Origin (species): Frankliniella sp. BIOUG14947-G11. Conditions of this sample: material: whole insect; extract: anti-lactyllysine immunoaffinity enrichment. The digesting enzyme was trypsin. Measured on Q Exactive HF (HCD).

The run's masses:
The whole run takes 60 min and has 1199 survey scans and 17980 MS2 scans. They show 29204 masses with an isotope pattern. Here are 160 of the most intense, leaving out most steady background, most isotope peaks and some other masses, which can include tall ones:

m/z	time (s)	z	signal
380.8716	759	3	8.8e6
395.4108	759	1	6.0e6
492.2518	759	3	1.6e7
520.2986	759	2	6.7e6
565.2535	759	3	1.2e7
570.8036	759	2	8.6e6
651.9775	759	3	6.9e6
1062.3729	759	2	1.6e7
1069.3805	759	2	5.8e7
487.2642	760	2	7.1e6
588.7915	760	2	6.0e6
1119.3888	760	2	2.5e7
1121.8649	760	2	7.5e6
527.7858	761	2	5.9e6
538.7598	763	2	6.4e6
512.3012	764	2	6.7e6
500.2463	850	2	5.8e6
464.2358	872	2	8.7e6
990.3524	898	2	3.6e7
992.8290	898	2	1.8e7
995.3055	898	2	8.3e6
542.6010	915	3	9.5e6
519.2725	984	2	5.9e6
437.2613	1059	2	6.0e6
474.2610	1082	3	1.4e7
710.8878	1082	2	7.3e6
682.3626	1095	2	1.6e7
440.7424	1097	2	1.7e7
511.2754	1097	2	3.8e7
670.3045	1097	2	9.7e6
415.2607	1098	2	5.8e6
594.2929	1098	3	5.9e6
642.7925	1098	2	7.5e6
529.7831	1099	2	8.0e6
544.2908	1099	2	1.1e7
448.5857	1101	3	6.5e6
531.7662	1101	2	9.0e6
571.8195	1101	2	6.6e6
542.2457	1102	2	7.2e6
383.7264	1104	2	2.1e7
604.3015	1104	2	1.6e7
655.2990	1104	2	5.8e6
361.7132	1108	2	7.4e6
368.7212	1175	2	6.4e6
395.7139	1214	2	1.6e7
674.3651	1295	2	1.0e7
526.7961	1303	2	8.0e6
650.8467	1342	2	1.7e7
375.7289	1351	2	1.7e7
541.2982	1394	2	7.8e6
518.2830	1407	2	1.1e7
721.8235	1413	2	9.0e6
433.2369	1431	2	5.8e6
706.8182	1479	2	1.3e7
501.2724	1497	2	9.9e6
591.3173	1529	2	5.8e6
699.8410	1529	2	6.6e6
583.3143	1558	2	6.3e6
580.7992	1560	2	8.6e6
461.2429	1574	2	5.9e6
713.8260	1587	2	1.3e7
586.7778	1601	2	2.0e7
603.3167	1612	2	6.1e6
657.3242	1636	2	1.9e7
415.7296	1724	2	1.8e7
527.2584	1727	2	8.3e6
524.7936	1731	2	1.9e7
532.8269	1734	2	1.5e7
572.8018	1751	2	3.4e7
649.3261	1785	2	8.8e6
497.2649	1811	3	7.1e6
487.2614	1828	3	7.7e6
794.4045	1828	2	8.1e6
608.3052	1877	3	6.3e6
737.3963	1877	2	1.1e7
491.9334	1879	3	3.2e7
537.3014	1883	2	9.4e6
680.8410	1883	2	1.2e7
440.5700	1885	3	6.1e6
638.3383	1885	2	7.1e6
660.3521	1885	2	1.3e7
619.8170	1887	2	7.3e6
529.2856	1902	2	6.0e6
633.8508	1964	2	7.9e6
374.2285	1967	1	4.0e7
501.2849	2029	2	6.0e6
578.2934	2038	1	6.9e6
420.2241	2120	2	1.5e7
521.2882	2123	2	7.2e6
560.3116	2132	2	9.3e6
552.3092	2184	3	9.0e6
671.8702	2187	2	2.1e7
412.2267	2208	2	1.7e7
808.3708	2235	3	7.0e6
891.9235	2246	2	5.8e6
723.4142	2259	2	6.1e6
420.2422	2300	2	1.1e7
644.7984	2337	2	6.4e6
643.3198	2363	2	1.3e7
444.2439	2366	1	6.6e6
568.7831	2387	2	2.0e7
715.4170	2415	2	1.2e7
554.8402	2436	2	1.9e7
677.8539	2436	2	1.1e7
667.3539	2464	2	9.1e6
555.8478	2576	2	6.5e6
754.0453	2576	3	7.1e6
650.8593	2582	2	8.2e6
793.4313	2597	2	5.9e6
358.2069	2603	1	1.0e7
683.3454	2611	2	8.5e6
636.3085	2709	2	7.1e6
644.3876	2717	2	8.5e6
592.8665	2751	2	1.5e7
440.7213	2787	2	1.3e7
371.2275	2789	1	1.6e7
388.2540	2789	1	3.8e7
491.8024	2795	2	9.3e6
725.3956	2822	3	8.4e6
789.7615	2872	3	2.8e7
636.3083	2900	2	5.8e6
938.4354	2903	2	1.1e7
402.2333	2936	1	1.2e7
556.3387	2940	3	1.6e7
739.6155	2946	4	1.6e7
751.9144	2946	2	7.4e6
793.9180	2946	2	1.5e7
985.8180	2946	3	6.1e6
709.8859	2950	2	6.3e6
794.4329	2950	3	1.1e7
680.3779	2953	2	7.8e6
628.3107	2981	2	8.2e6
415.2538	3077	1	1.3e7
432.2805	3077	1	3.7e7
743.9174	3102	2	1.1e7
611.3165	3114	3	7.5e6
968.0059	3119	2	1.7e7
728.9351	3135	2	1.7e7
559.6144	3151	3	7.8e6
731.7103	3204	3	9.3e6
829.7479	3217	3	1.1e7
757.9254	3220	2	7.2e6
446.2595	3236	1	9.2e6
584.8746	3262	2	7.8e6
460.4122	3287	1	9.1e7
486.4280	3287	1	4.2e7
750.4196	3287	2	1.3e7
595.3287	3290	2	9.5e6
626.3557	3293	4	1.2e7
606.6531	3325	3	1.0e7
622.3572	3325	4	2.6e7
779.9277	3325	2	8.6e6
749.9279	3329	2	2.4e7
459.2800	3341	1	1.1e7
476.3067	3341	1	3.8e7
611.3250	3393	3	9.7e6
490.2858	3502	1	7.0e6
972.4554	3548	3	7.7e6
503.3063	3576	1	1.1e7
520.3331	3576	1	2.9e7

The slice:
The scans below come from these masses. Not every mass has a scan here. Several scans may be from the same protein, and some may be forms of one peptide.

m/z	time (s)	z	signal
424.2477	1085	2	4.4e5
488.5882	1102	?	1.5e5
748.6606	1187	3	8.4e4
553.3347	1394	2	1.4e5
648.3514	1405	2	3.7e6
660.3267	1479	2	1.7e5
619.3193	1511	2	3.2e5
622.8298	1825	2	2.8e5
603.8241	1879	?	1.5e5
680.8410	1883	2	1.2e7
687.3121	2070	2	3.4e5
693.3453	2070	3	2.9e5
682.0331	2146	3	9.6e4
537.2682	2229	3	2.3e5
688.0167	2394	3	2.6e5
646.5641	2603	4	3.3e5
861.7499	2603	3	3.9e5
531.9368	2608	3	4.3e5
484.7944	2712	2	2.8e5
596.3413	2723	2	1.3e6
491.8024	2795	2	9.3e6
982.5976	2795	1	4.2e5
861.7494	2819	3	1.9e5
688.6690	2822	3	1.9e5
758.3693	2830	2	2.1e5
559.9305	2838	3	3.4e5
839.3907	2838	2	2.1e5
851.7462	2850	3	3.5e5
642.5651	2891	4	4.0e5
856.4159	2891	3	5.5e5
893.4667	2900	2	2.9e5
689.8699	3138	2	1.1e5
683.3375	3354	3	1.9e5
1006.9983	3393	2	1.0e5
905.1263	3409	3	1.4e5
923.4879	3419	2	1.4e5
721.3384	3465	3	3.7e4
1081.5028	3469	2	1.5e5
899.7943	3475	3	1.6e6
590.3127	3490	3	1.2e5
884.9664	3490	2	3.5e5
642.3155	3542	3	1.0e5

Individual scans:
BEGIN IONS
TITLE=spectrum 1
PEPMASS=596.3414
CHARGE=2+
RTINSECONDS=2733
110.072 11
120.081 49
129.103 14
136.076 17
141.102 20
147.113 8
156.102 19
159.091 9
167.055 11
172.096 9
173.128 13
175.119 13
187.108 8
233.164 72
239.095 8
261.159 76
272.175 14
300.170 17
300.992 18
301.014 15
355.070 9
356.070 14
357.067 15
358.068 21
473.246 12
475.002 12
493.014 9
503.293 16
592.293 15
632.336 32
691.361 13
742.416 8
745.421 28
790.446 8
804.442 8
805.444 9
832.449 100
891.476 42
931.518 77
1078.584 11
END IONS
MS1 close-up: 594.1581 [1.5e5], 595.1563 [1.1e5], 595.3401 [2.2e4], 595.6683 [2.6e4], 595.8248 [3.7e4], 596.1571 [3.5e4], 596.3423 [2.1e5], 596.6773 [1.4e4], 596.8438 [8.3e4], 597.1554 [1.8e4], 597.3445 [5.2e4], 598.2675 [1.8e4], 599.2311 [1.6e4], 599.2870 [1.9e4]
Annotated peaks: 175.119 [y1], 503.293 [y3], 632.336 [y4], 745.421 [y5], 832.449 [y6], 931.518 [y7], 1078.584 [y8], 261.159 [b2], 233.164 [a2], 187.108 [internal-VS], 120.081 [imm. F]
Assignment: LFVSLEQK[Lactyl]R
Confidence: fairly high, 90%
Other contenders: none close

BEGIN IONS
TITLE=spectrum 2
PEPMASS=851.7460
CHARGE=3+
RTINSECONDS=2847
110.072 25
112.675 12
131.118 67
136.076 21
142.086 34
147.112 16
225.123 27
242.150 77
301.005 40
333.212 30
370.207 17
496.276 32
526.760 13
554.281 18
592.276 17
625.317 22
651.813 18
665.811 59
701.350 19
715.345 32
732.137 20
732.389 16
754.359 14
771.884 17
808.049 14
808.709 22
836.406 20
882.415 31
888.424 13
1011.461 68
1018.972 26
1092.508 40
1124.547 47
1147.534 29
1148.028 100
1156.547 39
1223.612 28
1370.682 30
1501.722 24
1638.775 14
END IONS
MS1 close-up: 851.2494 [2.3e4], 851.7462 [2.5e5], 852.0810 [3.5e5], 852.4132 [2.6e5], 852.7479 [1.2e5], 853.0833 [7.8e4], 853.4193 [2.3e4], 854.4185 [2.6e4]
Annotated peaks: 147.112 [y1], 333.212 [y2], 496.276 [y3], 625.317 [y4], 754.359 [y5], 882.415 [y6], 1011.461 [y7], 1124.547 [y8], 1223.612 [y9], 1370.682 [y10], 1501.722 [y11], 1638.775 [y12], 888.424 [y13^2], 1018.972 [y15^2], 1092.508 [y16^2], 1156.547 [y17^2], 242.150 [b2], 370.207 [b3], 526.760 [b8^2], 592.276 [b9^2], 665.811 [b10^2], 715.345 [b11^2], 771.884 [b12^2], 836.406 [b13^2], 1147.534 [y17-18^2], 1148.028 [y17-17^2], 225.123 [b2-17], 110.072 [imm. H], 136.076 [imm. Y]
Assignment: LQQFFNHHMFVLEQEEYK[Carboxymethyl]K
Confidence: medium, 75%
Other contenders: none close

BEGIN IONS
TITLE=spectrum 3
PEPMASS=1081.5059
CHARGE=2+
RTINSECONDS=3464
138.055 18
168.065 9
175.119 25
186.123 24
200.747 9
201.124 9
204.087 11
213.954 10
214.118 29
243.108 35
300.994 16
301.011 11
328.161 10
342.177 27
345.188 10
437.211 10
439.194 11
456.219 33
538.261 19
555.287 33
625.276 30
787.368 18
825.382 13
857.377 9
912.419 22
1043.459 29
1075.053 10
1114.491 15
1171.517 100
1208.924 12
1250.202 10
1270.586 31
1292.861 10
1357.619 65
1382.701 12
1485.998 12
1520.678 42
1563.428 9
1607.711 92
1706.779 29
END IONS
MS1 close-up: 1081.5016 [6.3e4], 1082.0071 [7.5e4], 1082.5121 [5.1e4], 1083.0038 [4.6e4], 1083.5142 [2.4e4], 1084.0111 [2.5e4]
Annotated peaks: 175.119 [y1], 437.211 [y3], 625.276 [y5], 825.382 [y6], 912.419 [y7], 1043.459 [y8], 1114.491 [y9], 1171.517 [y10], 1270.586 [y11], 1357.619 [y12], 1520.678 [y13], 1607.711 [y14], 1706.779 [y15], 214.118 [b2], 328.161 [b3], 456.219 [b4], 555.287 [b5], 439.194 [b4-17], 538.261 [b5-17], 787.368 [b7-18], 186.123 [a2], 243.108 [internal-NQ], 342.177 [internal-VNQ]
Assignment: NVNQVSYSVGAMSK[Lactyl]GMFDR
Confidence: fairly high, 90%
Other contenders: none close

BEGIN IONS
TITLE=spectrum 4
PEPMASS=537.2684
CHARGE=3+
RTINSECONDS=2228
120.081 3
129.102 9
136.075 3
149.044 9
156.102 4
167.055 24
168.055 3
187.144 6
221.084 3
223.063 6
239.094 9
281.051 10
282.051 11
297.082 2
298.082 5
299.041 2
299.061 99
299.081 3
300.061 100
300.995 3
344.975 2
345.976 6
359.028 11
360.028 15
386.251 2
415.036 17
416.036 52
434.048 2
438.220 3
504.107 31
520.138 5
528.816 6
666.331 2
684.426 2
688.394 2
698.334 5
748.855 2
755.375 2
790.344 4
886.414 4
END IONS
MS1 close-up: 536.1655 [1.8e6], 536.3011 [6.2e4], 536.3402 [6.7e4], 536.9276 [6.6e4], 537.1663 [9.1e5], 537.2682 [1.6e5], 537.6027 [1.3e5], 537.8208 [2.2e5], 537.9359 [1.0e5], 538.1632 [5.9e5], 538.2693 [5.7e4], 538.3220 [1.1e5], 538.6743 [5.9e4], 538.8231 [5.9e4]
Annotated peaks: 755.375 [y6], 886.414 [y7], 698.334 [y12^2], 748.855 [y13^2], 129.102 [y1-18], 666.331 [y12-64^2], 187.144 [a2], 120.081 [imm. F]
Assignment: ITAAVMHMGGM[Oxidation]K[Lactyl]FK
Confidence: very low, 30%
Other contenders: ITAAVMHMGGM[Oxidation]KFK[Lactyl] [very low, 5%]

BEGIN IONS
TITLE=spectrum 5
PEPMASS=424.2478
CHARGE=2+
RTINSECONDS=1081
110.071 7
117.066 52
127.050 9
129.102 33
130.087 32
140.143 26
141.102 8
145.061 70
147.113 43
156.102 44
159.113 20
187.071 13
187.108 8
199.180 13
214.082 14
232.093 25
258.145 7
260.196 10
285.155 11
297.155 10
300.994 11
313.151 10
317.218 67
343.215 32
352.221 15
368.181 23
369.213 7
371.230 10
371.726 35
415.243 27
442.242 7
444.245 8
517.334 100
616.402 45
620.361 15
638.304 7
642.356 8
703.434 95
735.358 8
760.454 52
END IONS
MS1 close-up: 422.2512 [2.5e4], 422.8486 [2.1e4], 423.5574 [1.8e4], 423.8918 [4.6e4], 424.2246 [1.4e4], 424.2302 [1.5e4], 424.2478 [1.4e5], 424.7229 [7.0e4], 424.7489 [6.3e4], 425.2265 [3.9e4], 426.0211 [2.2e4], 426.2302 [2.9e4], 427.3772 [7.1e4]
Annotated peaks: 147.113 [y1], 260.196 [y2], 317.218 [y3], 517.334 [y4], 616.402 [y5], 703.434 [y6], 352.221 [y6^2], 760.454 [y7], 145.061 [b2], 232.093 [b3], 129.102 [y1-18], 130.087 [y1-17], 343.215 [y6-18^2], 371.726 [y7-18^2], 127.050 [b2-18], 214.082 [b3-18], 313.151 [b4-18], 117.066 [a2], 415.243 [parent-18^2], 159.113 [internal-SV-28], 187.108 [internal-SV], 258.145 [internal-K[Lactyl]G], 371.230 [internal-K[Lactyl]GL], 444.245 [internal-GSVK[Lactyl]]
Assignment: SGSVK[Lactyl]GLK
Confidence: fairly high, 90%
Other contenders: none close

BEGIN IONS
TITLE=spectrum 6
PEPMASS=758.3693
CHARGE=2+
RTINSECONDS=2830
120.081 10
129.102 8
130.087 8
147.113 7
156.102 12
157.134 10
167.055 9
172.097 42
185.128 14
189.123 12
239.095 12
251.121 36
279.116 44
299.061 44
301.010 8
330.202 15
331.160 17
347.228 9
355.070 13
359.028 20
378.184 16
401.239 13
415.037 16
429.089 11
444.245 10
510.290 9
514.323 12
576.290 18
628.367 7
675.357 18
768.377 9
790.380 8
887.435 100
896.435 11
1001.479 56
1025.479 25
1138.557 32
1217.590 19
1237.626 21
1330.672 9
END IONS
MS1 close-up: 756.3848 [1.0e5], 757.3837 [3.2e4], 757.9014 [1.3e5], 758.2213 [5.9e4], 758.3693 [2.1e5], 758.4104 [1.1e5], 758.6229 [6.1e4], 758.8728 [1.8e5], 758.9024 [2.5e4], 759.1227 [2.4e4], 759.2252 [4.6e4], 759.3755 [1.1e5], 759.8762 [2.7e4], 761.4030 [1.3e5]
Annotated peaks: 147.113 [y1], 347.228 [y2], 510.290 [y3], 768.377 [y5], 896.435 [y6], 1025.479 [y7], 1138.557 [y8], 1237.626 [y9], 279.116 [b2], 378.184 [b3], 129.102 [y1-18], 130.087 [y1-17], 330.202 [y2-17], 251.121 [a2], 120.081 [imm. F]
Assignment: MFVLEQEEYK[Lactyl]K
Confidence: fairly high, 90%
Other contenders: none close

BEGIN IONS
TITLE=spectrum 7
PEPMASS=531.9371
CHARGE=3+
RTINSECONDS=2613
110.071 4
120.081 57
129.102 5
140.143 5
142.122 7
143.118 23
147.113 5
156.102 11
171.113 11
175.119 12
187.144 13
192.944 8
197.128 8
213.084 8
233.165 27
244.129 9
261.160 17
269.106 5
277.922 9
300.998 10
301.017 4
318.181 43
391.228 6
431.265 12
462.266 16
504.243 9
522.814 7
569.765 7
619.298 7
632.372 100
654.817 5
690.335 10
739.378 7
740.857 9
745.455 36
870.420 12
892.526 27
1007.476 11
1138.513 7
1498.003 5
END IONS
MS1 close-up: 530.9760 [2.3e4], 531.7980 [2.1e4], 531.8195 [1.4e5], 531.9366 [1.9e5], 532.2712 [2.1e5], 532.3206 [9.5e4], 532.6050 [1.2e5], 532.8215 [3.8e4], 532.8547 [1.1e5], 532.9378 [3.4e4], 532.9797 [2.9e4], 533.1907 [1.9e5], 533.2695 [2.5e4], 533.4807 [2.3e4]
Annotated peaks: 147.113 [y1], 739.378 [y6], 870.420 [y7], 1007.476 [y8], 504.243 [y8^2], 1138.513 [y9], 569.765 [y9^2], 619.298 [y10^2], 654.817 [y11^2], 690.335 [y12^2], 740.857 [y13^2], 129.102 [y1-18], 197.128 [b2-18], 187.144 [a2], 244.129 [internal-TAA], 110.071 [imm. H], 120.081 [imm. F]
Assignment: ITAAVMHMGGMK[Lactyl]FK
Confidence: fairly high, 85%
Other contenders: none close

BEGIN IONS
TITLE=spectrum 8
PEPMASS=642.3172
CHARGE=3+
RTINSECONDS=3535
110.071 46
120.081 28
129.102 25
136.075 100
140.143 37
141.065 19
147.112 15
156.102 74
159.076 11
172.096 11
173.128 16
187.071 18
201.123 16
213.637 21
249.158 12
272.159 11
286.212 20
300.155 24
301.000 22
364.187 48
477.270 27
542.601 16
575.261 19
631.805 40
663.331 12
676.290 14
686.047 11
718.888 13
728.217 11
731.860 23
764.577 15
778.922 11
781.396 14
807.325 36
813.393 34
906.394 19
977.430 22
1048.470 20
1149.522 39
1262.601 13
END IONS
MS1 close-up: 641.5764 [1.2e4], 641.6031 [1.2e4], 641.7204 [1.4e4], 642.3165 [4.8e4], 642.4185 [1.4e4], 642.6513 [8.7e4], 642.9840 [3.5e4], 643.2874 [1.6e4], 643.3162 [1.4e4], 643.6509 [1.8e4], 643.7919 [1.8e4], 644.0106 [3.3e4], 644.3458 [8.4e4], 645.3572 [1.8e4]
Annotated peaks: 147.112 [y1], 676.290 [y6], 807.325 [y7], 906.394 [y8], 977.430 [y9], 1048.470 [y10], 1149.522 [y11], 575.261 [y11^2], 1262.601 [y12], 631.805 [y12^2], 731.860 [y13^2], 813.393 [y14^2], 542.601 [y14^3], 187.071 [b2], 300.155 [b3], 663.331 [b5], 129.102 [y1-18], 781.396 [y14-64^2], 159.076 [a2], 272.159 [a3], 364.187 [internal-YK[Lactyl]], 477.270 [internal-IYK[Lactyl]], 110.071 [imm. H], 136.075 [imm. Y]
Assignment: ADIYK[Lactyl]ITAAVMHM[Oxidation]GGMK
Confidence: low, 55%
Other contenders: ADIYK[Lactyl]ITAAVMHMGGM[Oxidation]K [very low, 30%]

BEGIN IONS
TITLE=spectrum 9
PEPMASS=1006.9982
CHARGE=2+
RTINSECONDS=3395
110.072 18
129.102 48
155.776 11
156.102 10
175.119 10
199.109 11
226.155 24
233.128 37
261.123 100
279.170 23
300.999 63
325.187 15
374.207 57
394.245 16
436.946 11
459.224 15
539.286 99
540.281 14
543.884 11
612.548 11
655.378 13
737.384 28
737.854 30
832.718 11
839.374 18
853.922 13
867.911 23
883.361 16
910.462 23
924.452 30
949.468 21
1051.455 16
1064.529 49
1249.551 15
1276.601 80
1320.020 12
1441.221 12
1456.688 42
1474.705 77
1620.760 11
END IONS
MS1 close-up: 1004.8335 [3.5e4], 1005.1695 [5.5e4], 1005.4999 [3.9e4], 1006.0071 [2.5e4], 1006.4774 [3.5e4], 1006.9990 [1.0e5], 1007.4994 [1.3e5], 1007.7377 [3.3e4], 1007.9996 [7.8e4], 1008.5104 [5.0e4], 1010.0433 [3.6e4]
Annotated peaks: 279.170 [y2], 539.286 [y4], 737.384 [y6], 949.468 [y8], 226.155 [b2], 394.245 [b4], 1064.529 [b9], 1276.601 [b11], 1474.705 [b13], 737.854 [b13^2], 867.911 [b15^2], 924.452 [b16^2], 1456.688 [b13-18], 199.109 [internal-PT], 233.128 [internal-PY-28], 261.123 [internal-PY], 374.207 [internal-PYL], 459.224 [internal-PTPY]
Assignment: PKPAPK[Lactyl]EEDPDPTPYLF
Confidence: low, 40%
Other contenders: none close

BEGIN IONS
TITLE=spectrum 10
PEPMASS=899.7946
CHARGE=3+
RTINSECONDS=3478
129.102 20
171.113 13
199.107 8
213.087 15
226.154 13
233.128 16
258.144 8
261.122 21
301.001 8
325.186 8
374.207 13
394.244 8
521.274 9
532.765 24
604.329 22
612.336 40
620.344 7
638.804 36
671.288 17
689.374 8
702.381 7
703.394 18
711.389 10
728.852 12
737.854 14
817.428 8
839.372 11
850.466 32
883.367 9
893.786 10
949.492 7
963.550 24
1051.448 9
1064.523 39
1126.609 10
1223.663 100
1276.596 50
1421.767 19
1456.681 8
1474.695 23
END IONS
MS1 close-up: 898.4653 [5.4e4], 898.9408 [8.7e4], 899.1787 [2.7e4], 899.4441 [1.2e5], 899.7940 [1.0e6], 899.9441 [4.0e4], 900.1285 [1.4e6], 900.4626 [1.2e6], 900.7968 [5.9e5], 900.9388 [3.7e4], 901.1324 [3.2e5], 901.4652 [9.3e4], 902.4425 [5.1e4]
Annotated peaks: 604.329 [y5], 703.394 [y6], 850.466 [y7], 963.550 [y8], 1126.609 [y9], 1223.663 [y10], 612.336 [y10^2], 1421.767 [y12], 711.389 [y12^2], 817.428 [y14^2], 226.154 [b2], 394.244 [b4], 949.492 [b8], 1064.523 [b9], 532.765 [b9^2], 1276.596 [b11], 638.804 [b11^2], 1474.695 [b13], 737.854 [b13^2], 129.102 [y1-18], 258.144 [y2-17], 702.381 [y12-18^2], 1456.681 [b13-18], 728.852 [b13-18^2], 893.786 [parent-18^3], 171.113 [internal-PT-28], 199.107 [internal-PT], 213.087 [internal-DP], 233.128 [internal-PY-28], 261.122 [internal-PY], 374.207 [internal-PYL], 521.274 [internal-PYLF], 620.344 [internal-PYLFV], 671.288 [internal-PK[Lactyl]EED]
Assignment: PKPAPK[Lactyl]EEDPDPTPYLFVSLEQK
Confidence: fairly high, 90%
Other contenders: none close

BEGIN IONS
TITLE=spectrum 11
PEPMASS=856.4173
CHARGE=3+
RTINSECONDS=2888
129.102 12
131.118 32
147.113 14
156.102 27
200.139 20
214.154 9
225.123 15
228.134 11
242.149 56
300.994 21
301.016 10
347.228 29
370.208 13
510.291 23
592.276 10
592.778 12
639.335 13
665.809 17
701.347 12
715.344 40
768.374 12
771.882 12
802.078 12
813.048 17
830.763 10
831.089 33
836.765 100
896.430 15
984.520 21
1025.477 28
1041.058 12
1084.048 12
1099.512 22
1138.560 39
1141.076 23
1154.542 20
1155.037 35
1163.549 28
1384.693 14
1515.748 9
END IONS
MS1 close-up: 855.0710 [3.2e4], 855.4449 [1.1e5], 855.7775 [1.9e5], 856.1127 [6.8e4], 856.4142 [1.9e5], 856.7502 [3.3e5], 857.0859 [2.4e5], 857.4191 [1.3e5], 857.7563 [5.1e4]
Relative to scan 6, the neutral mass is about 1051.51 Da heavier. The peaks in common include scan 6's y1, y2, y3, y5, y6, y7 and y8.
Annotated peaks: 147.113 [y1], 347.228 [y2], 510.291 [y3], 639.335 [y4], 768.374 [y5], 896.430 [y6], 1025.477 [y7], 1138.560 [y8], 1384.693 [y10], 1515.748 [y11], 1099.512 [y16^2], 1163.549 [y17^2], 242.149 [b2], 370.208 [b3], 592.276 [b9^2], 665.809 [b10^2], 715.344 [b11^2], 771.882 [b12^2], 129.102 [y1-18], 1154.542 [y17-18^2], 1155.037 [y17-17^2], 225.123 [b2-17], 214.154 [a2], 592.778 [b9^2 M+1]
Assignment: LQQFFNHHMFVLEQEEYK[Lactyl]K
Confidence: fairly high, 90%
Other contenders: none close

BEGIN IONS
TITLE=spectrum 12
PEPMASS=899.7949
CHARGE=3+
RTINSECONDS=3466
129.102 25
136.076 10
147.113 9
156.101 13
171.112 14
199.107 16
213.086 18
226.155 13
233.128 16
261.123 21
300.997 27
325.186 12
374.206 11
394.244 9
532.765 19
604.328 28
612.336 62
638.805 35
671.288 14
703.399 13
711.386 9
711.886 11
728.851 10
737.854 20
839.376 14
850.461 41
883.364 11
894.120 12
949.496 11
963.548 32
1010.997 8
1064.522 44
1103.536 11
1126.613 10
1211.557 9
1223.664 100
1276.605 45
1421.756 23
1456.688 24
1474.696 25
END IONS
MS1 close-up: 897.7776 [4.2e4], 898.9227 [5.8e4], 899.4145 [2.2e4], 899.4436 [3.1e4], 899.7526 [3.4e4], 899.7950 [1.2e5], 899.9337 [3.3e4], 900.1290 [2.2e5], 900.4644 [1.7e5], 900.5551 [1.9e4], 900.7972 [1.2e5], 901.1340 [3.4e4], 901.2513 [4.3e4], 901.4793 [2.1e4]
The same precursor as scan 10 and at about the same time. Shared peaks include that scan's y6, y7, y8, y9, y10, y10^2, y12 and y12^2.
Annotated peaks: 147.113 [y1], 604.328 [y5], 703.399 [y6], 850.461 [y7], 963.548 [y8], 1126.613 [y9], 1223.664 [y10], 612.336 [y10^2], 1421.756 [y12], 711.386 [y12^2], 226.155 [b2], 394.244 [b4], 949.496 [b8], 1064.522 [b9], 532.765 [b9^2], 1276.605 [b11], 638.805 [b11^2], 1474.696 [b13], 737.854 [b13^2], 129.102 [y1-18], 1456.688 [b13-18], 728.851 [b13-18^2], 894.120 [parent-17^3], 171.112 [internal-PT-28], 199.107 [internal-PT], 213.086 [internal-DP], 233.128 [internal-PY-28], 261.123 [internal-PY], 374.206 [internal-PYL], 671.288 [internal-PK[Lactyl]EED], 136.076 [imm. Y], 711.886 [y12^2 M+1]
Assignment: PKPAPK[Lactyl]EEDPDPTPYLFVSLEQK
Confidence: fairly high, 90%
Other contenders: none close

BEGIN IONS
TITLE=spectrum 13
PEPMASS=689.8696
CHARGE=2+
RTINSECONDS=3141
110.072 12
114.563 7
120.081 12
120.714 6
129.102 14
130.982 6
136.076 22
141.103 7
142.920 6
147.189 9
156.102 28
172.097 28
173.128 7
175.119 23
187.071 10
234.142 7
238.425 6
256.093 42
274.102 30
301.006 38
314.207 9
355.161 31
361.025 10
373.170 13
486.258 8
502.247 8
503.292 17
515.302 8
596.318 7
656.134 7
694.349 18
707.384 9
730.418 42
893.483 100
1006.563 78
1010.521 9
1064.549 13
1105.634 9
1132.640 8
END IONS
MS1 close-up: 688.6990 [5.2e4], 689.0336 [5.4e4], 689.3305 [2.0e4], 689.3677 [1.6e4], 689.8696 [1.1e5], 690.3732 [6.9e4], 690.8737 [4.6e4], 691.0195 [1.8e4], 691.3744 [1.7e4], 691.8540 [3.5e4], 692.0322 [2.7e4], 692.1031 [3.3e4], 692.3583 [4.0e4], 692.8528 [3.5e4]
Annotated peaks: 175.119 [y1], 503.292 [y3], 730.418 [y5], 893.483 [y6], 1006.563 [y7], 1105.634 [y8], 187.071 [b2], 274.102 [b3], 373.170 [b4], 486.258 [b5], 256.093 [b3-18], 355.161 [b4-18], 314.207 [internal-LK[Lactyl]], 136.076 [imm. Y]
Assignment: DASVLYNLK[Lactyl]QR
Confidence: fairly high, 90%
Other contenders: none close

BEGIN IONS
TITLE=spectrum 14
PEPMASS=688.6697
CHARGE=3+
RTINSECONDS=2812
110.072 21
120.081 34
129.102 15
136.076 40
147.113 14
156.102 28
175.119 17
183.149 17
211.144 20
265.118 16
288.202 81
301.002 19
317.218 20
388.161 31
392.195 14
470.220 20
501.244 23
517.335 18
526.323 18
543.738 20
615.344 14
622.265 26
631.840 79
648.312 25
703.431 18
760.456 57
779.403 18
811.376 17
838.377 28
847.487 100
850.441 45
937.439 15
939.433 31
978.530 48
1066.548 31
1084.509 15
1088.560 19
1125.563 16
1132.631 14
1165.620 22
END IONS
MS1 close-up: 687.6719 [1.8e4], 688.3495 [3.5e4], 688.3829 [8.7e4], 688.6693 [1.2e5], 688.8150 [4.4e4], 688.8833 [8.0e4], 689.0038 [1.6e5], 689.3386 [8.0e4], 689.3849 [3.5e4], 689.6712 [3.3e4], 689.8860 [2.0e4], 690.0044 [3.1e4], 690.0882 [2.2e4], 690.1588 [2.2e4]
Against scan 5, this peptide measures about 1216.51 Da heavier. Shared peaks include scan 5's y1, y3, y4, y6 and y7.
Annotated peaks: 147.113 [y1], 317.218 [y3], 517.335 [y4], 703.431 [y6], 760.456 [y7], 847.487 [y8], 978.530 [y9], 1125.563 [y10], 388.161 [b3], 501.244 [b4], 648.312 [b5], 811.376 [b6], 939.433 [b7], 470.220 [b7^2], 543.738 [b8^2], 129.102 [y1-18], 110.072 [imm. H], 120.081 [imm. F], 136.076 [imm. Y]
Assignment: SYHIFYQM[Oxidation]MSGSVK[Lactyl]GLK
Confidence: fairly high, 90%
Other contenders: none close

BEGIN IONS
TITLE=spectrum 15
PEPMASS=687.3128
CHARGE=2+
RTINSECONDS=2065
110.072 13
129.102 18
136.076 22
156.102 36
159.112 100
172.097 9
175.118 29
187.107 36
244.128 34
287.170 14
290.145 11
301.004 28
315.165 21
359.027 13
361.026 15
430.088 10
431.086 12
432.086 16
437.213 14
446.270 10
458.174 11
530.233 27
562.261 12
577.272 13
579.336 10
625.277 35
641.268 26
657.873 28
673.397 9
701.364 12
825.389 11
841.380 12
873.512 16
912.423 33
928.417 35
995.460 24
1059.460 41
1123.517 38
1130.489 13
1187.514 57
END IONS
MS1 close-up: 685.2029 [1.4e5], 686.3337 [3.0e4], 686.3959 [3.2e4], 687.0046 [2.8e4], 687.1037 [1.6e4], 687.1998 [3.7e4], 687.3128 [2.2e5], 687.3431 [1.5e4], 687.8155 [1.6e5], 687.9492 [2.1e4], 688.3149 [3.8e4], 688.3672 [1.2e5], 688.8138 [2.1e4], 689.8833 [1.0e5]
Annotated peaks: 175.118 [y1], 290.145 [y2], 437.213 [y3], 625.277 [y5], 825.389 [y6], 912.423 [y7], 1059.460 [y8], 530.233 [y8^2], 1130.489 [y9], 1187.514 [y10], 187.107 [b2], 244.128 [b3], 315.165 [b4], 995.460 [y8-64], 1123.517 [y10-64], 159.112 [a2], 287.170 [a4]
Assignment: SVGAM[Oxidation]SK[Lactyl]GMFDR
Confidence: low, 45%
Other contenders: SVGAMSK[Lactyl]GM[Oxidation]FDR [low, 45%]

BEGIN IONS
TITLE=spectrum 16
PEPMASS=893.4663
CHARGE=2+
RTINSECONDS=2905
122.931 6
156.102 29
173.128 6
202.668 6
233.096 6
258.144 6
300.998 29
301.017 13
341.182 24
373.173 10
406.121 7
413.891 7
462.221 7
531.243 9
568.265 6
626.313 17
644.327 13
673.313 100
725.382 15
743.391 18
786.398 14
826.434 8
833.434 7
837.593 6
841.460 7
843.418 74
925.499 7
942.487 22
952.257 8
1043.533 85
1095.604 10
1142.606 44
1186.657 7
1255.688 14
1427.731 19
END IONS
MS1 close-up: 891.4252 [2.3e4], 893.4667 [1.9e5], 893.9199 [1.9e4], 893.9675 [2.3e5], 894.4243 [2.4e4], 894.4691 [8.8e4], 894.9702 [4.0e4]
Annotated peaks: 462.221 [y4], 673.313 [y6], 786.398 [y7], 843.418 [y8], 942.487 [y9], 1043.533 [y10], 1142.606 [y11], 1255.688 [y12], 1427.731 [y14], 531.243 [b5], 644.327 [b6], 743.391 [b7], 258.144 [y2-18], 341.182 [b3-18], 626.313 [b6-18], 725.382 [b7-18], 826.434 [b8-18], 925.499 [b9-18], 1095.604 [b11-18], 373.173 [internal-K[Lactyl]GD]
Assignment: GTK[Lactyl]GDLVTVGLPNGEEK
Confidence: fairly high, 90%
Other contenders: none close

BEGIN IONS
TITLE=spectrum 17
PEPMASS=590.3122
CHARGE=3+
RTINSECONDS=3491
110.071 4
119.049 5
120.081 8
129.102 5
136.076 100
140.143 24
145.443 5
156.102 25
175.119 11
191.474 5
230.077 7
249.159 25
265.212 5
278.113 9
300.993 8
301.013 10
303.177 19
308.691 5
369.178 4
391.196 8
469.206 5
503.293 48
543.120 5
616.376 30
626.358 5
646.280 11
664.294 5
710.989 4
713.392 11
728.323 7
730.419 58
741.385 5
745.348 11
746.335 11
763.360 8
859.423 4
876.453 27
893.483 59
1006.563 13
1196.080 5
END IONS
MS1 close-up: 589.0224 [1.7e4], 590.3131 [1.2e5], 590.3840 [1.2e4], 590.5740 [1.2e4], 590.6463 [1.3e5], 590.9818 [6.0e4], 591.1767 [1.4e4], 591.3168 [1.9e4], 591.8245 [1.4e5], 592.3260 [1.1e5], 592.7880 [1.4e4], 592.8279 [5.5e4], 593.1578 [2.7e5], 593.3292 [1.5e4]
Against scan 13, the neutral mass is about 390.19 Da heavier. Recurring here: scan 13's y1, y3, y5, y6 and y7. Moved by the same mass: scan 13's b3 to 664.294 (b6 here), b4 to 763.360 (b7 here).
Annotated peaks: 175.119 [y1], 303.177 [y2], 503.293 [y3], 616.376 [y4], 308.691 [y4^2], 730.419 [y5], 893.483 [y6], 1006.563 [y7], 391.196 [b3], 664.294 [b6], 763.360 [b7], 713.392 [y5-17], 646.280 [b6-18], 745.348 [b7-18], 746.335 [b7-17], 859.423 [b8-17], 249.159 [a2], 230.077 [internal-ND], 278.113 [internal-YN], 136.076 [imm. Y]
Assignment: YLNDASVLYNLK[Lactyl]QR
Confidence: fairly high, 90%
Other contenders: none close

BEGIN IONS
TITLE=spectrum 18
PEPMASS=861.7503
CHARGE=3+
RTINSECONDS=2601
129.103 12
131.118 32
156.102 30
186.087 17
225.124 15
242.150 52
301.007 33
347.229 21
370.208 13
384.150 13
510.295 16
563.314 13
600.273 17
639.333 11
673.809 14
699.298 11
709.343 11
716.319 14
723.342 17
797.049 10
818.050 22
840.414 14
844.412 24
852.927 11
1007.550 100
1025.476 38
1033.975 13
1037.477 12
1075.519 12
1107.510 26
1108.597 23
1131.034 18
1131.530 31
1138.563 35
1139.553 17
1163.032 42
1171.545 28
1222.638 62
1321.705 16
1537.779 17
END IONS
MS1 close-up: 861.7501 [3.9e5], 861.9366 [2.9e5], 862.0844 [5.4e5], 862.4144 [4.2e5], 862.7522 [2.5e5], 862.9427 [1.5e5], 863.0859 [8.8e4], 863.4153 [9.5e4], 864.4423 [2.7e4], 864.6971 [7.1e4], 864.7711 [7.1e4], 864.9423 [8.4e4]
Against scan 11, the neutral mass is about 16.00 Da heavier. The peaks in common include scan 11's b2, b3, y2, y3, y4, y7 and y8. Moved by the same mass, divided by the ion's charge: that scan's b9^2 to 600.273, b10^2 to 673.809, b11^2 to 723.342, y16^2 to 1107.510, y17^2 to 1171.545.
Annotated peaks: 347.229 [y2], 510.295 [y3], 639.333 [y4], 1025.476 [y7], 1138.563 [y8], 1033.975 [y15^2], 1107.510 [y16^2], 1171.545 [y17^2], 242.150 [b2], 370.208 [b3], 600.273 [b9^2], 673.809 [b10^2], 723.342 [b11^2], 844.412 [b13^2], 1037.477 [b16^2], 129.103 [y1-18], 1075.519 [y16-64^2], 1139.553 [y17-64^2], 1163.032 [y17-17^2], 225.124 [b2-17], 840.414 [parent-64^3]
Assignment: LQQFFNHHM[Oxidation]FVLEQEEYK[Lactyl]K
Confidence: fairly high, 85%
Other contenders: none close

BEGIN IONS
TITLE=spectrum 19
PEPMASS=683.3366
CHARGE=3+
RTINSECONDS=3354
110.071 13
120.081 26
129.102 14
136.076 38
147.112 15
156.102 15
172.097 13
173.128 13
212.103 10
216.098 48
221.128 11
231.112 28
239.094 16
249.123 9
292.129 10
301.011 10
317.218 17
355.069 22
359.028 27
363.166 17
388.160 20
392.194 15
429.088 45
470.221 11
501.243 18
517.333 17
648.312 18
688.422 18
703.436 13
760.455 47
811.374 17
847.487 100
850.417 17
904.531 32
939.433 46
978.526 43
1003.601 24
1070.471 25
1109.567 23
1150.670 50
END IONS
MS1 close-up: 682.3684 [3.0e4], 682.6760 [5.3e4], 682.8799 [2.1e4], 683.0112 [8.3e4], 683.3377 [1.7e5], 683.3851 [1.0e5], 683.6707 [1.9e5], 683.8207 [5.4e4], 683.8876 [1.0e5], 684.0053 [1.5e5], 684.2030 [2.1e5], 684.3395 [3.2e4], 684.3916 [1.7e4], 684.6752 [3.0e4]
Relative to scan 14, the neutral mass is about 16.00 Da lighter. Shared peaks include that scan's b7^2, y1, y3, y4, y6, y7, y8 and y9. Shifted by that mass: that scan's y10 to 1109.567.
Annotated peaks: 147.112 [y1], 317.218 [y3], 517.333 [y4], 703.436 [y6], 760.455 [y7], 847.487 [y8], 978.526 [y9], 1109.567 [y10], 388.160 [b3], 501.243 [b4], 648.312 [b5], 811.374 [b6], 939.433 [b7], 470.221 [b7^2], 1070.471 [b8], 129.102 [y1-18], 292.129 [internal-YQ], 110.071 [imm. H], 120.081 [imm. F], 136.076 [imm. Y]
Assignment: SYHIFYQMMSGSVK[Lactyl]GLK
Confidence: fairly high, 90%
Other contenders: none close

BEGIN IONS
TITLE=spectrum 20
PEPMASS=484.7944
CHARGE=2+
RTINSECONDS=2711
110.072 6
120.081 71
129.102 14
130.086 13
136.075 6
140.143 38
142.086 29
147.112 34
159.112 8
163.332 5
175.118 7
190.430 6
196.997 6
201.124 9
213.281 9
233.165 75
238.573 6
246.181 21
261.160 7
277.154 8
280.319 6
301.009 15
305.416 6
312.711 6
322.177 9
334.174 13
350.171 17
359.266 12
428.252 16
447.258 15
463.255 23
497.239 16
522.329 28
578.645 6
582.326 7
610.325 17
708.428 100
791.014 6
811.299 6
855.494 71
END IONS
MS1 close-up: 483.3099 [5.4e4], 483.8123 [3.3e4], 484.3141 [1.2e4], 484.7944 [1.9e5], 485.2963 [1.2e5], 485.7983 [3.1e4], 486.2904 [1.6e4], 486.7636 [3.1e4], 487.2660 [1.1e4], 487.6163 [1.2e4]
Annotated peaks: 147.112 [y1], 246.181 [y2], 359.266 [y3], 522.329 [y4], 708.428 [y5], 855.494 [y6], 428.252 [y6^2], 261.160 [b2], 447.258 [b3], 610.325 [b4], 129.102 [y1-18], 130.086 [y1-17], 233.165 [a2], 582.326 [a4], 277.154 [internal-YL], 322.177 [internal-K[Carboxymethyl]Y-28], 334.174 [internal-FK[Carboxymethyl]], 350.171 [internal-K[Carboxymethyl]Y], 463.255 [internal-K[Carboxymethyl]YL], 497.239 [internal-FK[Carboxymethyl]Y], 120.081 [imm. F], 136.075 [imm. Y]
Assignment: LFK[Carboxymethyl]YLVK
Confidence: medium, 75%
Other contenders: none close

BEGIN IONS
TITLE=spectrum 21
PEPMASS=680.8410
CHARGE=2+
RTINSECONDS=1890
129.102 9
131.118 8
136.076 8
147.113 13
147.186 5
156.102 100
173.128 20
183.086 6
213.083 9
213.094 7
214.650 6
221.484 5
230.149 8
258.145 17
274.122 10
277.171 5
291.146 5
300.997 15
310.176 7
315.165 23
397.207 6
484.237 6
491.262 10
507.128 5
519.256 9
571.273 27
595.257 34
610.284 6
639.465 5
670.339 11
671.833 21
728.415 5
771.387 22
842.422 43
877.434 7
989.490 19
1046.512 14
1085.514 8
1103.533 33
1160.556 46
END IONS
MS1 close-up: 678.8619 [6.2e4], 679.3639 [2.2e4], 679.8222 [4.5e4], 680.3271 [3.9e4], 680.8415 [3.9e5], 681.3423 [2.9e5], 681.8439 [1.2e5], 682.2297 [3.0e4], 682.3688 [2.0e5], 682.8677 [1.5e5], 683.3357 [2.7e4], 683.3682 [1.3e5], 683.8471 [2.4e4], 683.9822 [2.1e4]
Annotated peaks: 147.113 [y1], 310.176 [y2], 397.207 [y3], 484.237 [y4], 571.273 [y5], 670.339 [y6], 771.387 [y7], 842.422 [y8], 989.490 [y9], 1046.512 [y10], 1103.533 [y11], 1160.556 [y12], 258.145 [b2], 315.165 [b3], 519.256 [b5], 877.434 [b9], 129.102 [y1-18], 1085.514 [y11-18], 173.128 [a1], 230.149 [a2], 491.262 [a5], 671.833 [parent-18^2], 136.076 [imm. Y]
Assignment: K[Lactyl]GGGFATVSSSYK
Confidence: fairly high, 90%
Other contenders: none close

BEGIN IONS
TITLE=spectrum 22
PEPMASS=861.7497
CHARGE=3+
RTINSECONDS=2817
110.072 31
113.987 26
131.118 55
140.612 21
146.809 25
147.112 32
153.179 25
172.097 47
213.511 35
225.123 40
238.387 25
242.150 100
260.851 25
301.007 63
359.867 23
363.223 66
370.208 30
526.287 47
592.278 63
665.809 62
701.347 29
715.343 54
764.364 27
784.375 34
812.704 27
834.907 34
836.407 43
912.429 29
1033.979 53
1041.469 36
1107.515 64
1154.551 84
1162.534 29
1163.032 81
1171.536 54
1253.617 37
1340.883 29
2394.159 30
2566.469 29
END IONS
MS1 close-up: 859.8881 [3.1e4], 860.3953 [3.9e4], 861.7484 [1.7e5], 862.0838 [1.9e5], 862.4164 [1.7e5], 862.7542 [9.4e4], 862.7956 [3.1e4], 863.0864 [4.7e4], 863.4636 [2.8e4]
Annotated peaks: -
Assignment: no reliable match

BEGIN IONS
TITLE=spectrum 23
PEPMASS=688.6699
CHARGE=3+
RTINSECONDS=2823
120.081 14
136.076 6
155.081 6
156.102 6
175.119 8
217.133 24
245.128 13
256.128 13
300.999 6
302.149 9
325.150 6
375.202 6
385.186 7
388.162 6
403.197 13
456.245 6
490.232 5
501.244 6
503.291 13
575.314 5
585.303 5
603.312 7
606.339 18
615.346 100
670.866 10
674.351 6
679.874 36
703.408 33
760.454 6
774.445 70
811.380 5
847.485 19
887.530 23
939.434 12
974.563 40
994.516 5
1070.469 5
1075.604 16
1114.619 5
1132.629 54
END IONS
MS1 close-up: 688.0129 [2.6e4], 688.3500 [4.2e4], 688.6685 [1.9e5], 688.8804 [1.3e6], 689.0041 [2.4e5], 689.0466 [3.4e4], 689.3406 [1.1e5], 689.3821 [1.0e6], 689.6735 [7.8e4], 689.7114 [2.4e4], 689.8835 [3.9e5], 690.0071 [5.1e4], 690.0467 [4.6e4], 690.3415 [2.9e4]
Annotated peaks: 760.454 [y7], 847.485 [y8], 994.516 [y9], 388.162 [b3], 501.244 [b4], 811.380 [b6], 939.434 [b7], 1070.469 [b8], 120.081 [imm. F], 136.076 [imm. Y]
Assignment: SYHIFYQMM[Oxidation]SGSVK[Lactyl]GLK
Confidence: very low, 30%
Other contenders: SYHIFYQMM[Oxidation]SGSVKGLK[Lactyl] [very low, 10%]

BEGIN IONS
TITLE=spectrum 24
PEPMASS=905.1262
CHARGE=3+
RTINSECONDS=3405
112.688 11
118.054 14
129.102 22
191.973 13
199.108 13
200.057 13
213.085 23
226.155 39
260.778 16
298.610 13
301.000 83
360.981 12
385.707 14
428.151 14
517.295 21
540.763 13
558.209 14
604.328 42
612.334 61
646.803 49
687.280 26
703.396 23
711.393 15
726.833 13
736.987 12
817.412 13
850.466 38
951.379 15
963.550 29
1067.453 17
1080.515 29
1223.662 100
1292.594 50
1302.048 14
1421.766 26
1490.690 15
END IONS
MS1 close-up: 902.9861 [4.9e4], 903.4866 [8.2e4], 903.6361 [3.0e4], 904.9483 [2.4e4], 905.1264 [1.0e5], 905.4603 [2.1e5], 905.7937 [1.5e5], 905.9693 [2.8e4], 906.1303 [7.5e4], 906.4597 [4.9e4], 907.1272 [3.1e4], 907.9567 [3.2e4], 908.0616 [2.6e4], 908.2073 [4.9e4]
Annotated peaks: 517.295 [y4], 604.328 [y5], 703.396 [y6], 850.466 [y7], 963.550 [y8], 1223.662 [y10], 612.334 [y10^2], 1421.766 [y12], 711.393 [y12^2], 226.155 [b2], 129.102 [y1-18], 199.108 [internal-PT], 213.085 [internal-DP]
Assignment: PKPAPK[hydroxyisobutyryl]EEDPDPTPYLFVSLEQK with an M+2 precursor
Confidence: low, 40%
Other contenders: none close

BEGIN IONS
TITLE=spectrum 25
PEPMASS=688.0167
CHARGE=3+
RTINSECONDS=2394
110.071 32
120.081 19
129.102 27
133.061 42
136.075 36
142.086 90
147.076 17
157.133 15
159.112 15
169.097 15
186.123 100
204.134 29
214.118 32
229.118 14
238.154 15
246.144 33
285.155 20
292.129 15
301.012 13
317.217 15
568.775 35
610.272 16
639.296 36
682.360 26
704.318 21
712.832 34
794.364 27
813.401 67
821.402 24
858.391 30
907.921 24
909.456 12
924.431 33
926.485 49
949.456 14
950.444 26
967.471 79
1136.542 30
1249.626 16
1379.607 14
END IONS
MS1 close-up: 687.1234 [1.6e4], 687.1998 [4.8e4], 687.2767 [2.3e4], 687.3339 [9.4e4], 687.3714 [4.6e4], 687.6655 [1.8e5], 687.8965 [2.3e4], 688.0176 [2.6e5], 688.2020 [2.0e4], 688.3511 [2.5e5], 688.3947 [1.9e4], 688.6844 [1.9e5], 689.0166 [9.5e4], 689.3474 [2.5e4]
Annotated peaks: 204.134 [y2], 317.217 [y3], 159.112 [y3^2], 682.360 [y6], 813.401 [y7], 926.485 [y8], 1136.542 [b9], 568.775 [b9^2], 1249.626 [b10], 129.102 [y1-18], 186.123 [y2-18], 909.456 [y8-17], 949.456 [b16-18^2], 110.071 [imm. H], 120.081 [imm. F]
Assignment: ATDKTFEEK[hydroxyisobutyryl]LMNNHLGK
Confidence: low, 40%
Other contenders: none close

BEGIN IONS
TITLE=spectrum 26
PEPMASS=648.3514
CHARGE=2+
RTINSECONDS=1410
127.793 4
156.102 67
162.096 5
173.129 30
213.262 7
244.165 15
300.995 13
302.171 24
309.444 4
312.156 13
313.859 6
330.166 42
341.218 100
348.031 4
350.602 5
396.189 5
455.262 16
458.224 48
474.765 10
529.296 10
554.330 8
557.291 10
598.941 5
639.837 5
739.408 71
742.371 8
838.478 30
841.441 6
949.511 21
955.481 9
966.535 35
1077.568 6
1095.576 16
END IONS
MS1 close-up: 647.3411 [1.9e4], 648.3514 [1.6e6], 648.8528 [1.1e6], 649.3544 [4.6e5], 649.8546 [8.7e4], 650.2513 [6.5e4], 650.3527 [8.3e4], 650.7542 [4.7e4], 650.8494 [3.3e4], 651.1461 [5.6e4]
Annotated peaks: 244.165 [y2], 341.218 [y3], 455.262 [y4], 554.330 [y5], 739.408 [y7], 838.478 [y8], 966.535 [y9], 1095.576 [y10], 330.166 [b2], 458.224 [b3], 557.291 [b4], 742.371 [b6], 841.441 [b7], 955.481 [b8], 949.511 [y9-17], 1077.568 [y10-18], 312.156 [b2-18], 173.129 [a1], 302.171 [a2], 529.296 [a4], 639.837 [parent-17^2]
Assignment: K[Lactyl]EQVGQVNPPK
Confidence: fairly high, 90%
Other contenders: none close

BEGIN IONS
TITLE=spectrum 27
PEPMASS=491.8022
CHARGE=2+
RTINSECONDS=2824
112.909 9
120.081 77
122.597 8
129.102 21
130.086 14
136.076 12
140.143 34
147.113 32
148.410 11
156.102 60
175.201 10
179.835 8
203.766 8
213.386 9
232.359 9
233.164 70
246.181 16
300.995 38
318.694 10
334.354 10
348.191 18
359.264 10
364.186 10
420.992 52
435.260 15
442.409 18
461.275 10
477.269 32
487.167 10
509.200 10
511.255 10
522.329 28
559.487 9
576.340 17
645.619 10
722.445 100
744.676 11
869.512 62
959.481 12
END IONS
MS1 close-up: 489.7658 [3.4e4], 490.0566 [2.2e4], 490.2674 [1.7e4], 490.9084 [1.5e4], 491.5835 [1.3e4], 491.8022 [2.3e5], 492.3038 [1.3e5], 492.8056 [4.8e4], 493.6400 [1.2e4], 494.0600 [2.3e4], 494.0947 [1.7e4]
Annotated peaks: 147.113 [y1], 246.181 [y2], 359.264 [y3], 522.329 [y4], 722.445 [y5], 869.512 [y6], 435.260 [y6^2], 461.275 [b3], 129.102 [y1-18], 130.086 [y1-17], 233.164 [a2], 348.191 [internal-FK[Lactyl]], 364.186 [internal-K[Lactyl]Y], 477.269 [internal-K[Lactyl]YL], 511.255 [internal-FK[Lactyl]Y], 576.340 [internal-K[Lactyl]YLV], 120.081 [imm. F], 136.076 [imm. Y]
Assignment: LFK[Lactyl]YLVK
Confidence: fairly high, 90%
Other contenders: none close

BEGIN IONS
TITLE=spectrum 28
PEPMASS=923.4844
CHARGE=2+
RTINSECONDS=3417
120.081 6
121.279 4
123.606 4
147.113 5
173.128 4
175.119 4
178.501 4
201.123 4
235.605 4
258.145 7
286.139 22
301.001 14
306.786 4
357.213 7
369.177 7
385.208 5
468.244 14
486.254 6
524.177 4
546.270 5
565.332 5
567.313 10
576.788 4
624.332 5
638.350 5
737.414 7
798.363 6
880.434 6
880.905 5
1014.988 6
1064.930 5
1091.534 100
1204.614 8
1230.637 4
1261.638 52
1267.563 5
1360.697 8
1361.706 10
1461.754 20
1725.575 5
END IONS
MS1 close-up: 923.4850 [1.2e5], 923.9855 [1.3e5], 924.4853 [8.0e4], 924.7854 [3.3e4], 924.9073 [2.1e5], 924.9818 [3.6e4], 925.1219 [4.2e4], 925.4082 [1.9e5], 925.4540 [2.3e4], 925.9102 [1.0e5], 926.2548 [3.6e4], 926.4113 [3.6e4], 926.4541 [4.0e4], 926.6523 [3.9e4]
Annotated peaks: 147.113 [y1], 565.332 [y4], 880.434 [y7], 1091.534 [y9], 546.270 [y9^2], 1204.614 [y10], 1261.638 [y11], 1360.697 [y12], 1461.754 [y13], 286.139 [b3], 385.208 [b4], 486.254 [b5], 468.244 [b5-18], 567.313 [b6-18], 624.332 [b7-18], 737.414 [b8-18], 258.145 [a3], 357.213 [a4], 173.128 [internal-VT-28], 201.123 [internal-VT], 120.081 [imm. F], 1361.706 [y12 M+1]
Assignment: GDLVTVGLPNGEEK[Lactyl]AFK
Confidence: fairly high, 85%
Other contenders: none close

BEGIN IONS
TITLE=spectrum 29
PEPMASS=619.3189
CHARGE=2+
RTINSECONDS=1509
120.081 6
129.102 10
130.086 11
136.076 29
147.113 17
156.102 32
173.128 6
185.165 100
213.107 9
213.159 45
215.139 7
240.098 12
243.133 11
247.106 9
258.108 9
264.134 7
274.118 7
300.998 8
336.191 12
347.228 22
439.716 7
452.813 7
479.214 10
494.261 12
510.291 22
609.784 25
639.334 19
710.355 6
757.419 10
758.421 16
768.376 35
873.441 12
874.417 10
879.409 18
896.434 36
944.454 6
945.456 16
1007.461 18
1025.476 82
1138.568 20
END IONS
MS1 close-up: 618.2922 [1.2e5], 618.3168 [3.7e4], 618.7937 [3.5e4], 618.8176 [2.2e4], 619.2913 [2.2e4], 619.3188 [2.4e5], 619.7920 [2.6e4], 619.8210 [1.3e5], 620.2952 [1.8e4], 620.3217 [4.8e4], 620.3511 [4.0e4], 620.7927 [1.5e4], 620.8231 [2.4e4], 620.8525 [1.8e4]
Compared with scan 6, this peptide measures about 278.10 Da lighter. The peaks in common include that scan's y1, y2, y3, y5, y6, y7 and y8.
Annotated peaks: 147.113 [y1], 347.228 [y2], 510.291 [y3], 639.334 [y4], 768.376 [y5], 896.434 [y6], 1025.476 [y7], 1138.568 [y8], 213.159 [b2], 129.102 [y1-18], 130.086 [y1-17], 879.409 [y6-17], 439.716 [y6-18^2], 1007.461 [y7-18], 185.165 [a2], 215.139 [internal-LE-28], 240.098 [internal-EQ-18], 243.133 [internal-LE], 258.108 [internal-EQ], 136.076 [imm. Y]
Assignment: VLEQEEYK[Lactyl]K
Confidence: fairly high, 90%
Other contenders: none close

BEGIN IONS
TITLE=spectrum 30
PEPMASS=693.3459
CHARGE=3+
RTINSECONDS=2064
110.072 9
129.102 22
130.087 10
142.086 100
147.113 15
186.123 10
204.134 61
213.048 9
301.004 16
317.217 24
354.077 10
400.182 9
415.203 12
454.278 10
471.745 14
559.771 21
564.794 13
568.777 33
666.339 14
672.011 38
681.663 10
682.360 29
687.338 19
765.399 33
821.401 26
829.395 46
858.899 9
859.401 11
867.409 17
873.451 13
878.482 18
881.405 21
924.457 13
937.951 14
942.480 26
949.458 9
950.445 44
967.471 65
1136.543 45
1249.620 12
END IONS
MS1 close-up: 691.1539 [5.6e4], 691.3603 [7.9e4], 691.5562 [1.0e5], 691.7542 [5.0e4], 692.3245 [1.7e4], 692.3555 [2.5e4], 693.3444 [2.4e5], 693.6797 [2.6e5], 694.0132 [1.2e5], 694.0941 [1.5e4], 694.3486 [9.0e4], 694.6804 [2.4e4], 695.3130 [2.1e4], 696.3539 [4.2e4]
Annotated peaks: 147.113 [y1], 204.134 [y2], 317.217 [y3], 454.278 [y4], 682.360 [y6], 829.395 [y7], 415.203 [y7^2], 942.480 [y8], 471.745 [y8^2], 1136.543 [b9], 568.777 [b9^2], 1249.620 [b10], 881.405 [b14^2], 937.951 [b15^2], 129.102 [y1-18], 130.087 [y1-17], 186.123 [y2-18], 765.399 [y7-64], 878.482 [y8-64], 559.771 [b9-18^2], 672.011 [parent-64^3], 687.338 [parent-18^3], 110.072 [imm. H]
Assignment: ATDKTFEEK[hydroxyisobutyryl]LM[Oxidation]NNHLGK
Confidence: low, 40%
Other contenders: none close

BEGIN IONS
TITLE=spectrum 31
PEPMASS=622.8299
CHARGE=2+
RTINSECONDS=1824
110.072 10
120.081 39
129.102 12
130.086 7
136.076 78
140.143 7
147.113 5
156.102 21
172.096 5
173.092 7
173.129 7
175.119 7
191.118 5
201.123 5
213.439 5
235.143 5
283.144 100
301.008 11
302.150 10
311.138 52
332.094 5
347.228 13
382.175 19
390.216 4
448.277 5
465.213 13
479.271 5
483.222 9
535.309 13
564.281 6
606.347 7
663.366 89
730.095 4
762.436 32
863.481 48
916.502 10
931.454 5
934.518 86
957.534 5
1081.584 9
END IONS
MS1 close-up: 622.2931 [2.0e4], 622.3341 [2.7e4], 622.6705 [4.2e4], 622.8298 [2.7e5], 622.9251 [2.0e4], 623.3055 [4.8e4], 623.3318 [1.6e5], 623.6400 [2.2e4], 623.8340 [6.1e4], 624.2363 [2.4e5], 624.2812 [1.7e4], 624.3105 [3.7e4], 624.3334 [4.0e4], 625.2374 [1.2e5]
Annotated peaks: 147.113 [y1], 347.228 [y2], 448.277 [y3], 535.309 [y4], 606.347 [y5], 663.366 [y6], 762.436 [y7], 863.481 [y8], 934.518 [y9], 1081.584 [y10], 311.138 [b2], 382.175 [b3], 483.222 [b4], 129.102 [y1-18], 130.086 [y1-17], 916.502 [y9-18], 465.213 [b4-18], 564.281 [b5-18], 283.144 [a2], 173.092 [internal-AT], 173.129 [internal-TV-28], 201.123 [internal-TV], 120.081 [imm. F], 136.076 [imm. Y]
Assignment: YFATVGASTK[Lactyl]K
Confidence: fairly high, 90%
Other contenders: none close

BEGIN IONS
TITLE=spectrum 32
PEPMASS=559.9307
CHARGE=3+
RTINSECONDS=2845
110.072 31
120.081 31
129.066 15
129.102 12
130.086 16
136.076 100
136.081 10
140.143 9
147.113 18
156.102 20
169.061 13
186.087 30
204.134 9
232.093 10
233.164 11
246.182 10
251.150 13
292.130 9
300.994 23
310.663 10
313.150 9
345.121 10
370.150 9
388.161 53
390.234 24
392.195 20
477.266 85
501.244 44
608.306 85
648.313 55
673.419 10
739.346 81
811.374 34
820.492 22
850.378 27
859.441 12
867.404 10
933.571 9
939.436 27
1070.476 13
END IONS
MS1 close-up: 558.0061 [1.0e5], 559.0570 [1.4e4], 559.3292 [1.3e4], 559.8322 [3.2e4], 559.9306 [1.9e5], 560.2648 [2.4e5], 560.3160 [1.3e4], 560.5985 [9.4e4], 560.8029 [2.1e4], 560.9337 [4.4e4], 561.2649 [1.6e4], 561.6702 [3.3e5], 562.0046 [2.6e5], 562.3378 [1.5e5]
Against scan 19, this peptide measures about 370.22 Da lighter. The peaks in common include that scan's b3, b4, b5, b6, b7, b8 and y1. Moved by the same mass: scan 19's y7 to 390.234 (y4 here), y8 to 477.266 (y5 here), y9 to 608.306 (y6 here), y10 to 739.346 (y7 here).
Annotated peaks: 147.113 [y1], 246.182 [y2], 390.234 [y4], 477.266 [y5], 608.306 [y6], 739.346 [y7], 867.404 [y8], 388.161 [b3], 501.244 [b4], 648.313 [b5], 811.374 [b6], 939.436 [b7], 1070.476 [b8], 129.102 [y1-18], 130.086 [y1-17], 850.378 [y8-17], 370.150 [b3-18], 232.093 [internal-SGS], 251.150 [internal-HI], 292.130 [internal-YQ], 110.072 [imm. H], 120.081 [imm. F], 136.076 [imm. Y]
Assignment: SYHIFYQMMSGSVK
Confidence: high, 99%
Other contenders: none close

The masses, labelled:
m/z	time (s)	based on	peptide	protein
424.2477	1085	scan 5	SGSVK[Lactyl]GLK	Myosin heavy chain, muscle isoform X3 (A0A9C6X1S5)
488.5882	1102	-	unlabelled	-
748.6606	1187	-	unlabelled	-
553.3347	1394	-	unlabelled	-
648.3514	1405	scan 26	K[Lactyl]EQVGQVNPPK	Myosin heavy chain, muscle isoform X3 (A0A9C6X1S5)
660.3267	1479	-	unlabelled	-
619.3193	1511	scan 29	VLEQEEYK[Lactyl]K	Myosin heavy chain, muscle isoform X3 (A0A9C6X1S5)
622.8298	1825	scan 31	YFATVGASTK[Lactyl]K	Myosin heavy chain, muscle isoform X3 (A0A9C6X1S5)
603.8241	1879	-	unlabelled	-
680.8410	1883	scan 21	K[Lactyl]GGGFATVSSSYK	a variant or close relative of Myosin heavy chain, muscle isoform X3 (A0A9C6X1S5)
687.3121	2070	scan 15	SVGAM[Oxidation]SK[Lactyl]GMFDR (site uncertain)	Myosin heavy chain, muscle isoform X3 (A0A9C6X1S5)
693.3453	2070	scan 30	ATDKTFEEK[hydroxyisobutyryl]LM[Oxidation]NNHLGK (only a guess)	Myosin heavy chain, muscle isoform X3 (A0A9C6X1S5), if the peptide is right
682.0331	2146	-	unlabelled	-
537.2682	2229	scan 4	ITAAVMHMGGM[Oxidation]K[Lactyl]FK (only a guess)	Myosin heavy chain, muscle isoform X3 (A0A9C6X1S5), if the peptide is right
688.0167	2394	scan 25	ATDKTFEEK[hydroxyisobutyryl]LMNNHLGK (only a guess)	Myosin heavy chain, muscle isoform X3 (A0A9C6X1S5), if the peptide is right
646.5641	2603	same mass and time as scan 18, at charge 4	LQQFFNHHM[Oxidation]FVLEQEEYK[Lactyl]K	Myosin heavy chain, muscle isoform X3 (A0A9C6X1S5)
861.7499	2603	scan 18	LQQFFNHHM[Oxidation]FVLEQEEYK[Lactyl]K	Myosin heavy chain, muscle isoform X3 (A0A9C6X1S5)
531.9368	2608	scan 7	ITAAVMHMGGMK[Lactyl]FK	Myosin heavy chain, muscle isoform X3 (A0A9C6X1S5)
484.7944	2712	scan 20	LFK[Carboxymethyl]YLVK (uncertain)	Myosin heavy chain, muscle isoform X3 (A0A9C6X1S5), if the peptide is right
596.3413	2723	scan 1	LFVSLEQK[Lactyl]R	Myosin heavy chain, muscle isoform X3 (A0A9C6X1S5)
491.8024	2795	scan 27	LFK[Lactyl]YLVK	Myosin heavy chain, muscle isoform X3 (A0A9C6X1S5)
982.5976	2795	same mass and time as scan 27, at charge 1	LFK[Lactyl]YLVK	Myosin heavy chain, muscle isoform X3 (A0A9C6X1S5)
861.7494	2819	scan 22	unlabelled	-
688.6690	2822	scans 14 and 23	SYHIFYQM[Oxidation]MSGSVK[Lactyl]GLK	Myosin heavy chain, muscle isoform X3 (A0A9C6X1S5)
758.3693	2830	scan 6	MFVLEQEEYK[Lactyl]K	Myosin heavy chain, muscle isoform X3 (A0A9C6X1S5)
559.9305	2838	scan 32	SYHIFYQMMSGSVK	Myosin heavy chain, muscle isoform X3 (A0A9C6X1S5)
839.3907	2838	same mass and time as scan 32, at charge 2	SYHIFYQMMSGSVK	Myosin heavy chain, muscle isoform X3 (A0A9C6X1S5)
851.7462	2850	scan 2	LQQFFNHHMFVLEQEEYK[Carboxymethyl]K (uncertain)	Myosin heavy chain, muscle isoform X3 (A0A9C6X1S5), if the peptide is right
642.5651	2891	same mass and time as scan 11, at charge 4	LQQFFNHHMFVLEQEEYK[Lactyl]K	Myosin heavy chain, muscle isoform X3 (A0A9C6X1S5)
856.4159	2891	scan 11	LQQFFNHHMFVLEQEEYK[Lactyl]K	Myosin heavy chain, muscle isoform X3 (A0A9C6X1S5)
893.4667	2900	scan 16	GTK[Lactyl]GDLVTVGLPNGEEK	Myosin heavy chain, muscle isoform X3 (A0A9C6X1S5)
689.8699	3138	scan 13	DASVLYNLK[Lactyl]QR	Myosin heavy chain, muscle isoform X3 (A0A9C6X1S5)
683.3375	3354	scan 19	SYHIFYQMMSGSVK[Lactyl]GLK	Myosin heavy chain, muscle isoform X3 (A0A9C6X1S5)
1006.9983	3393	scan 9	PKPAPK[Lactyl]EEDPDPTPYLF (only a guess)	Myosin heavy chain, muscle isoform X3 (A0A9C6X1S5), if the peptide is right
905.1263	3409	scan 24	PKPAPK[hydroxyisobutyryl]EEDPDPTPYLFVSLEQK with an M+2 precursor (only a guess)	Myosin heavy chain, muscle isoform X3 (A0A9C6X1S5), if the peptide is right
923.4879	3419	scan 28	GDLVTVGLPNGEEK[Lactyl]AFK	Myosin heavy chain, muscle isoform X3 (A0A9C6X1S5)
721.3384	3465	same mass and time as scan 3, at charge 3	NVNQVSYSVGAMSK[Lactyl]GMFDR	Myosin heavy chain, muscle isoform X3 (A0A9C6X1S5)
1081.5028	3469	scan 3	NVNQVSYSVGAMSK[Lactyl]GMFDR	Myosin heavy chain, muscle isoform X3 (A0A9C6X1S5)
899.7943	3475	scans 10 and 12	PKPAPK[Lactyl]EEDPDPTPYLFVSLEQK	Myosin heavy chain, muscle isoform X3 (A0A9C6X1S5)
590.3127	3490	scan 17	YLNDASVLYNLK[Lactyl]QR	Myosin heavy chain, muscle isoform X3 (A0A9C6X1S5)
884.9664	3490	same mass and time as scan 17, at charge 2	YLNDASVLYNLK[Lactyl]QR	Myosin heavy chain, muscle isoform X3 (A0A9C6X1S5)
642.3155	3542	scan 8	ADIYK[Lactyl]ITAAVMHM[Oxidation]GGMK (site uncertain)	Myosin heavy chain, muscle isoform X3 (A0A9C6X1S5)

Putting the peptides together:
- Scans 1, 3, 5, 6, 7, 8, 10, 11, 12, 13, 14, 15, 16, 17, 18, 19, 21, 26, 27, 28, 29, 31 and 32: 20 peptides of Myosin heavy chain, muscle isoform X3 (LOC113201709, A0A9C6X1S5, Frankliniella occidentalis) or of its close relatives. Scans 2, 4, 9, 20, 23, 24, 25 and 30 may belong here too.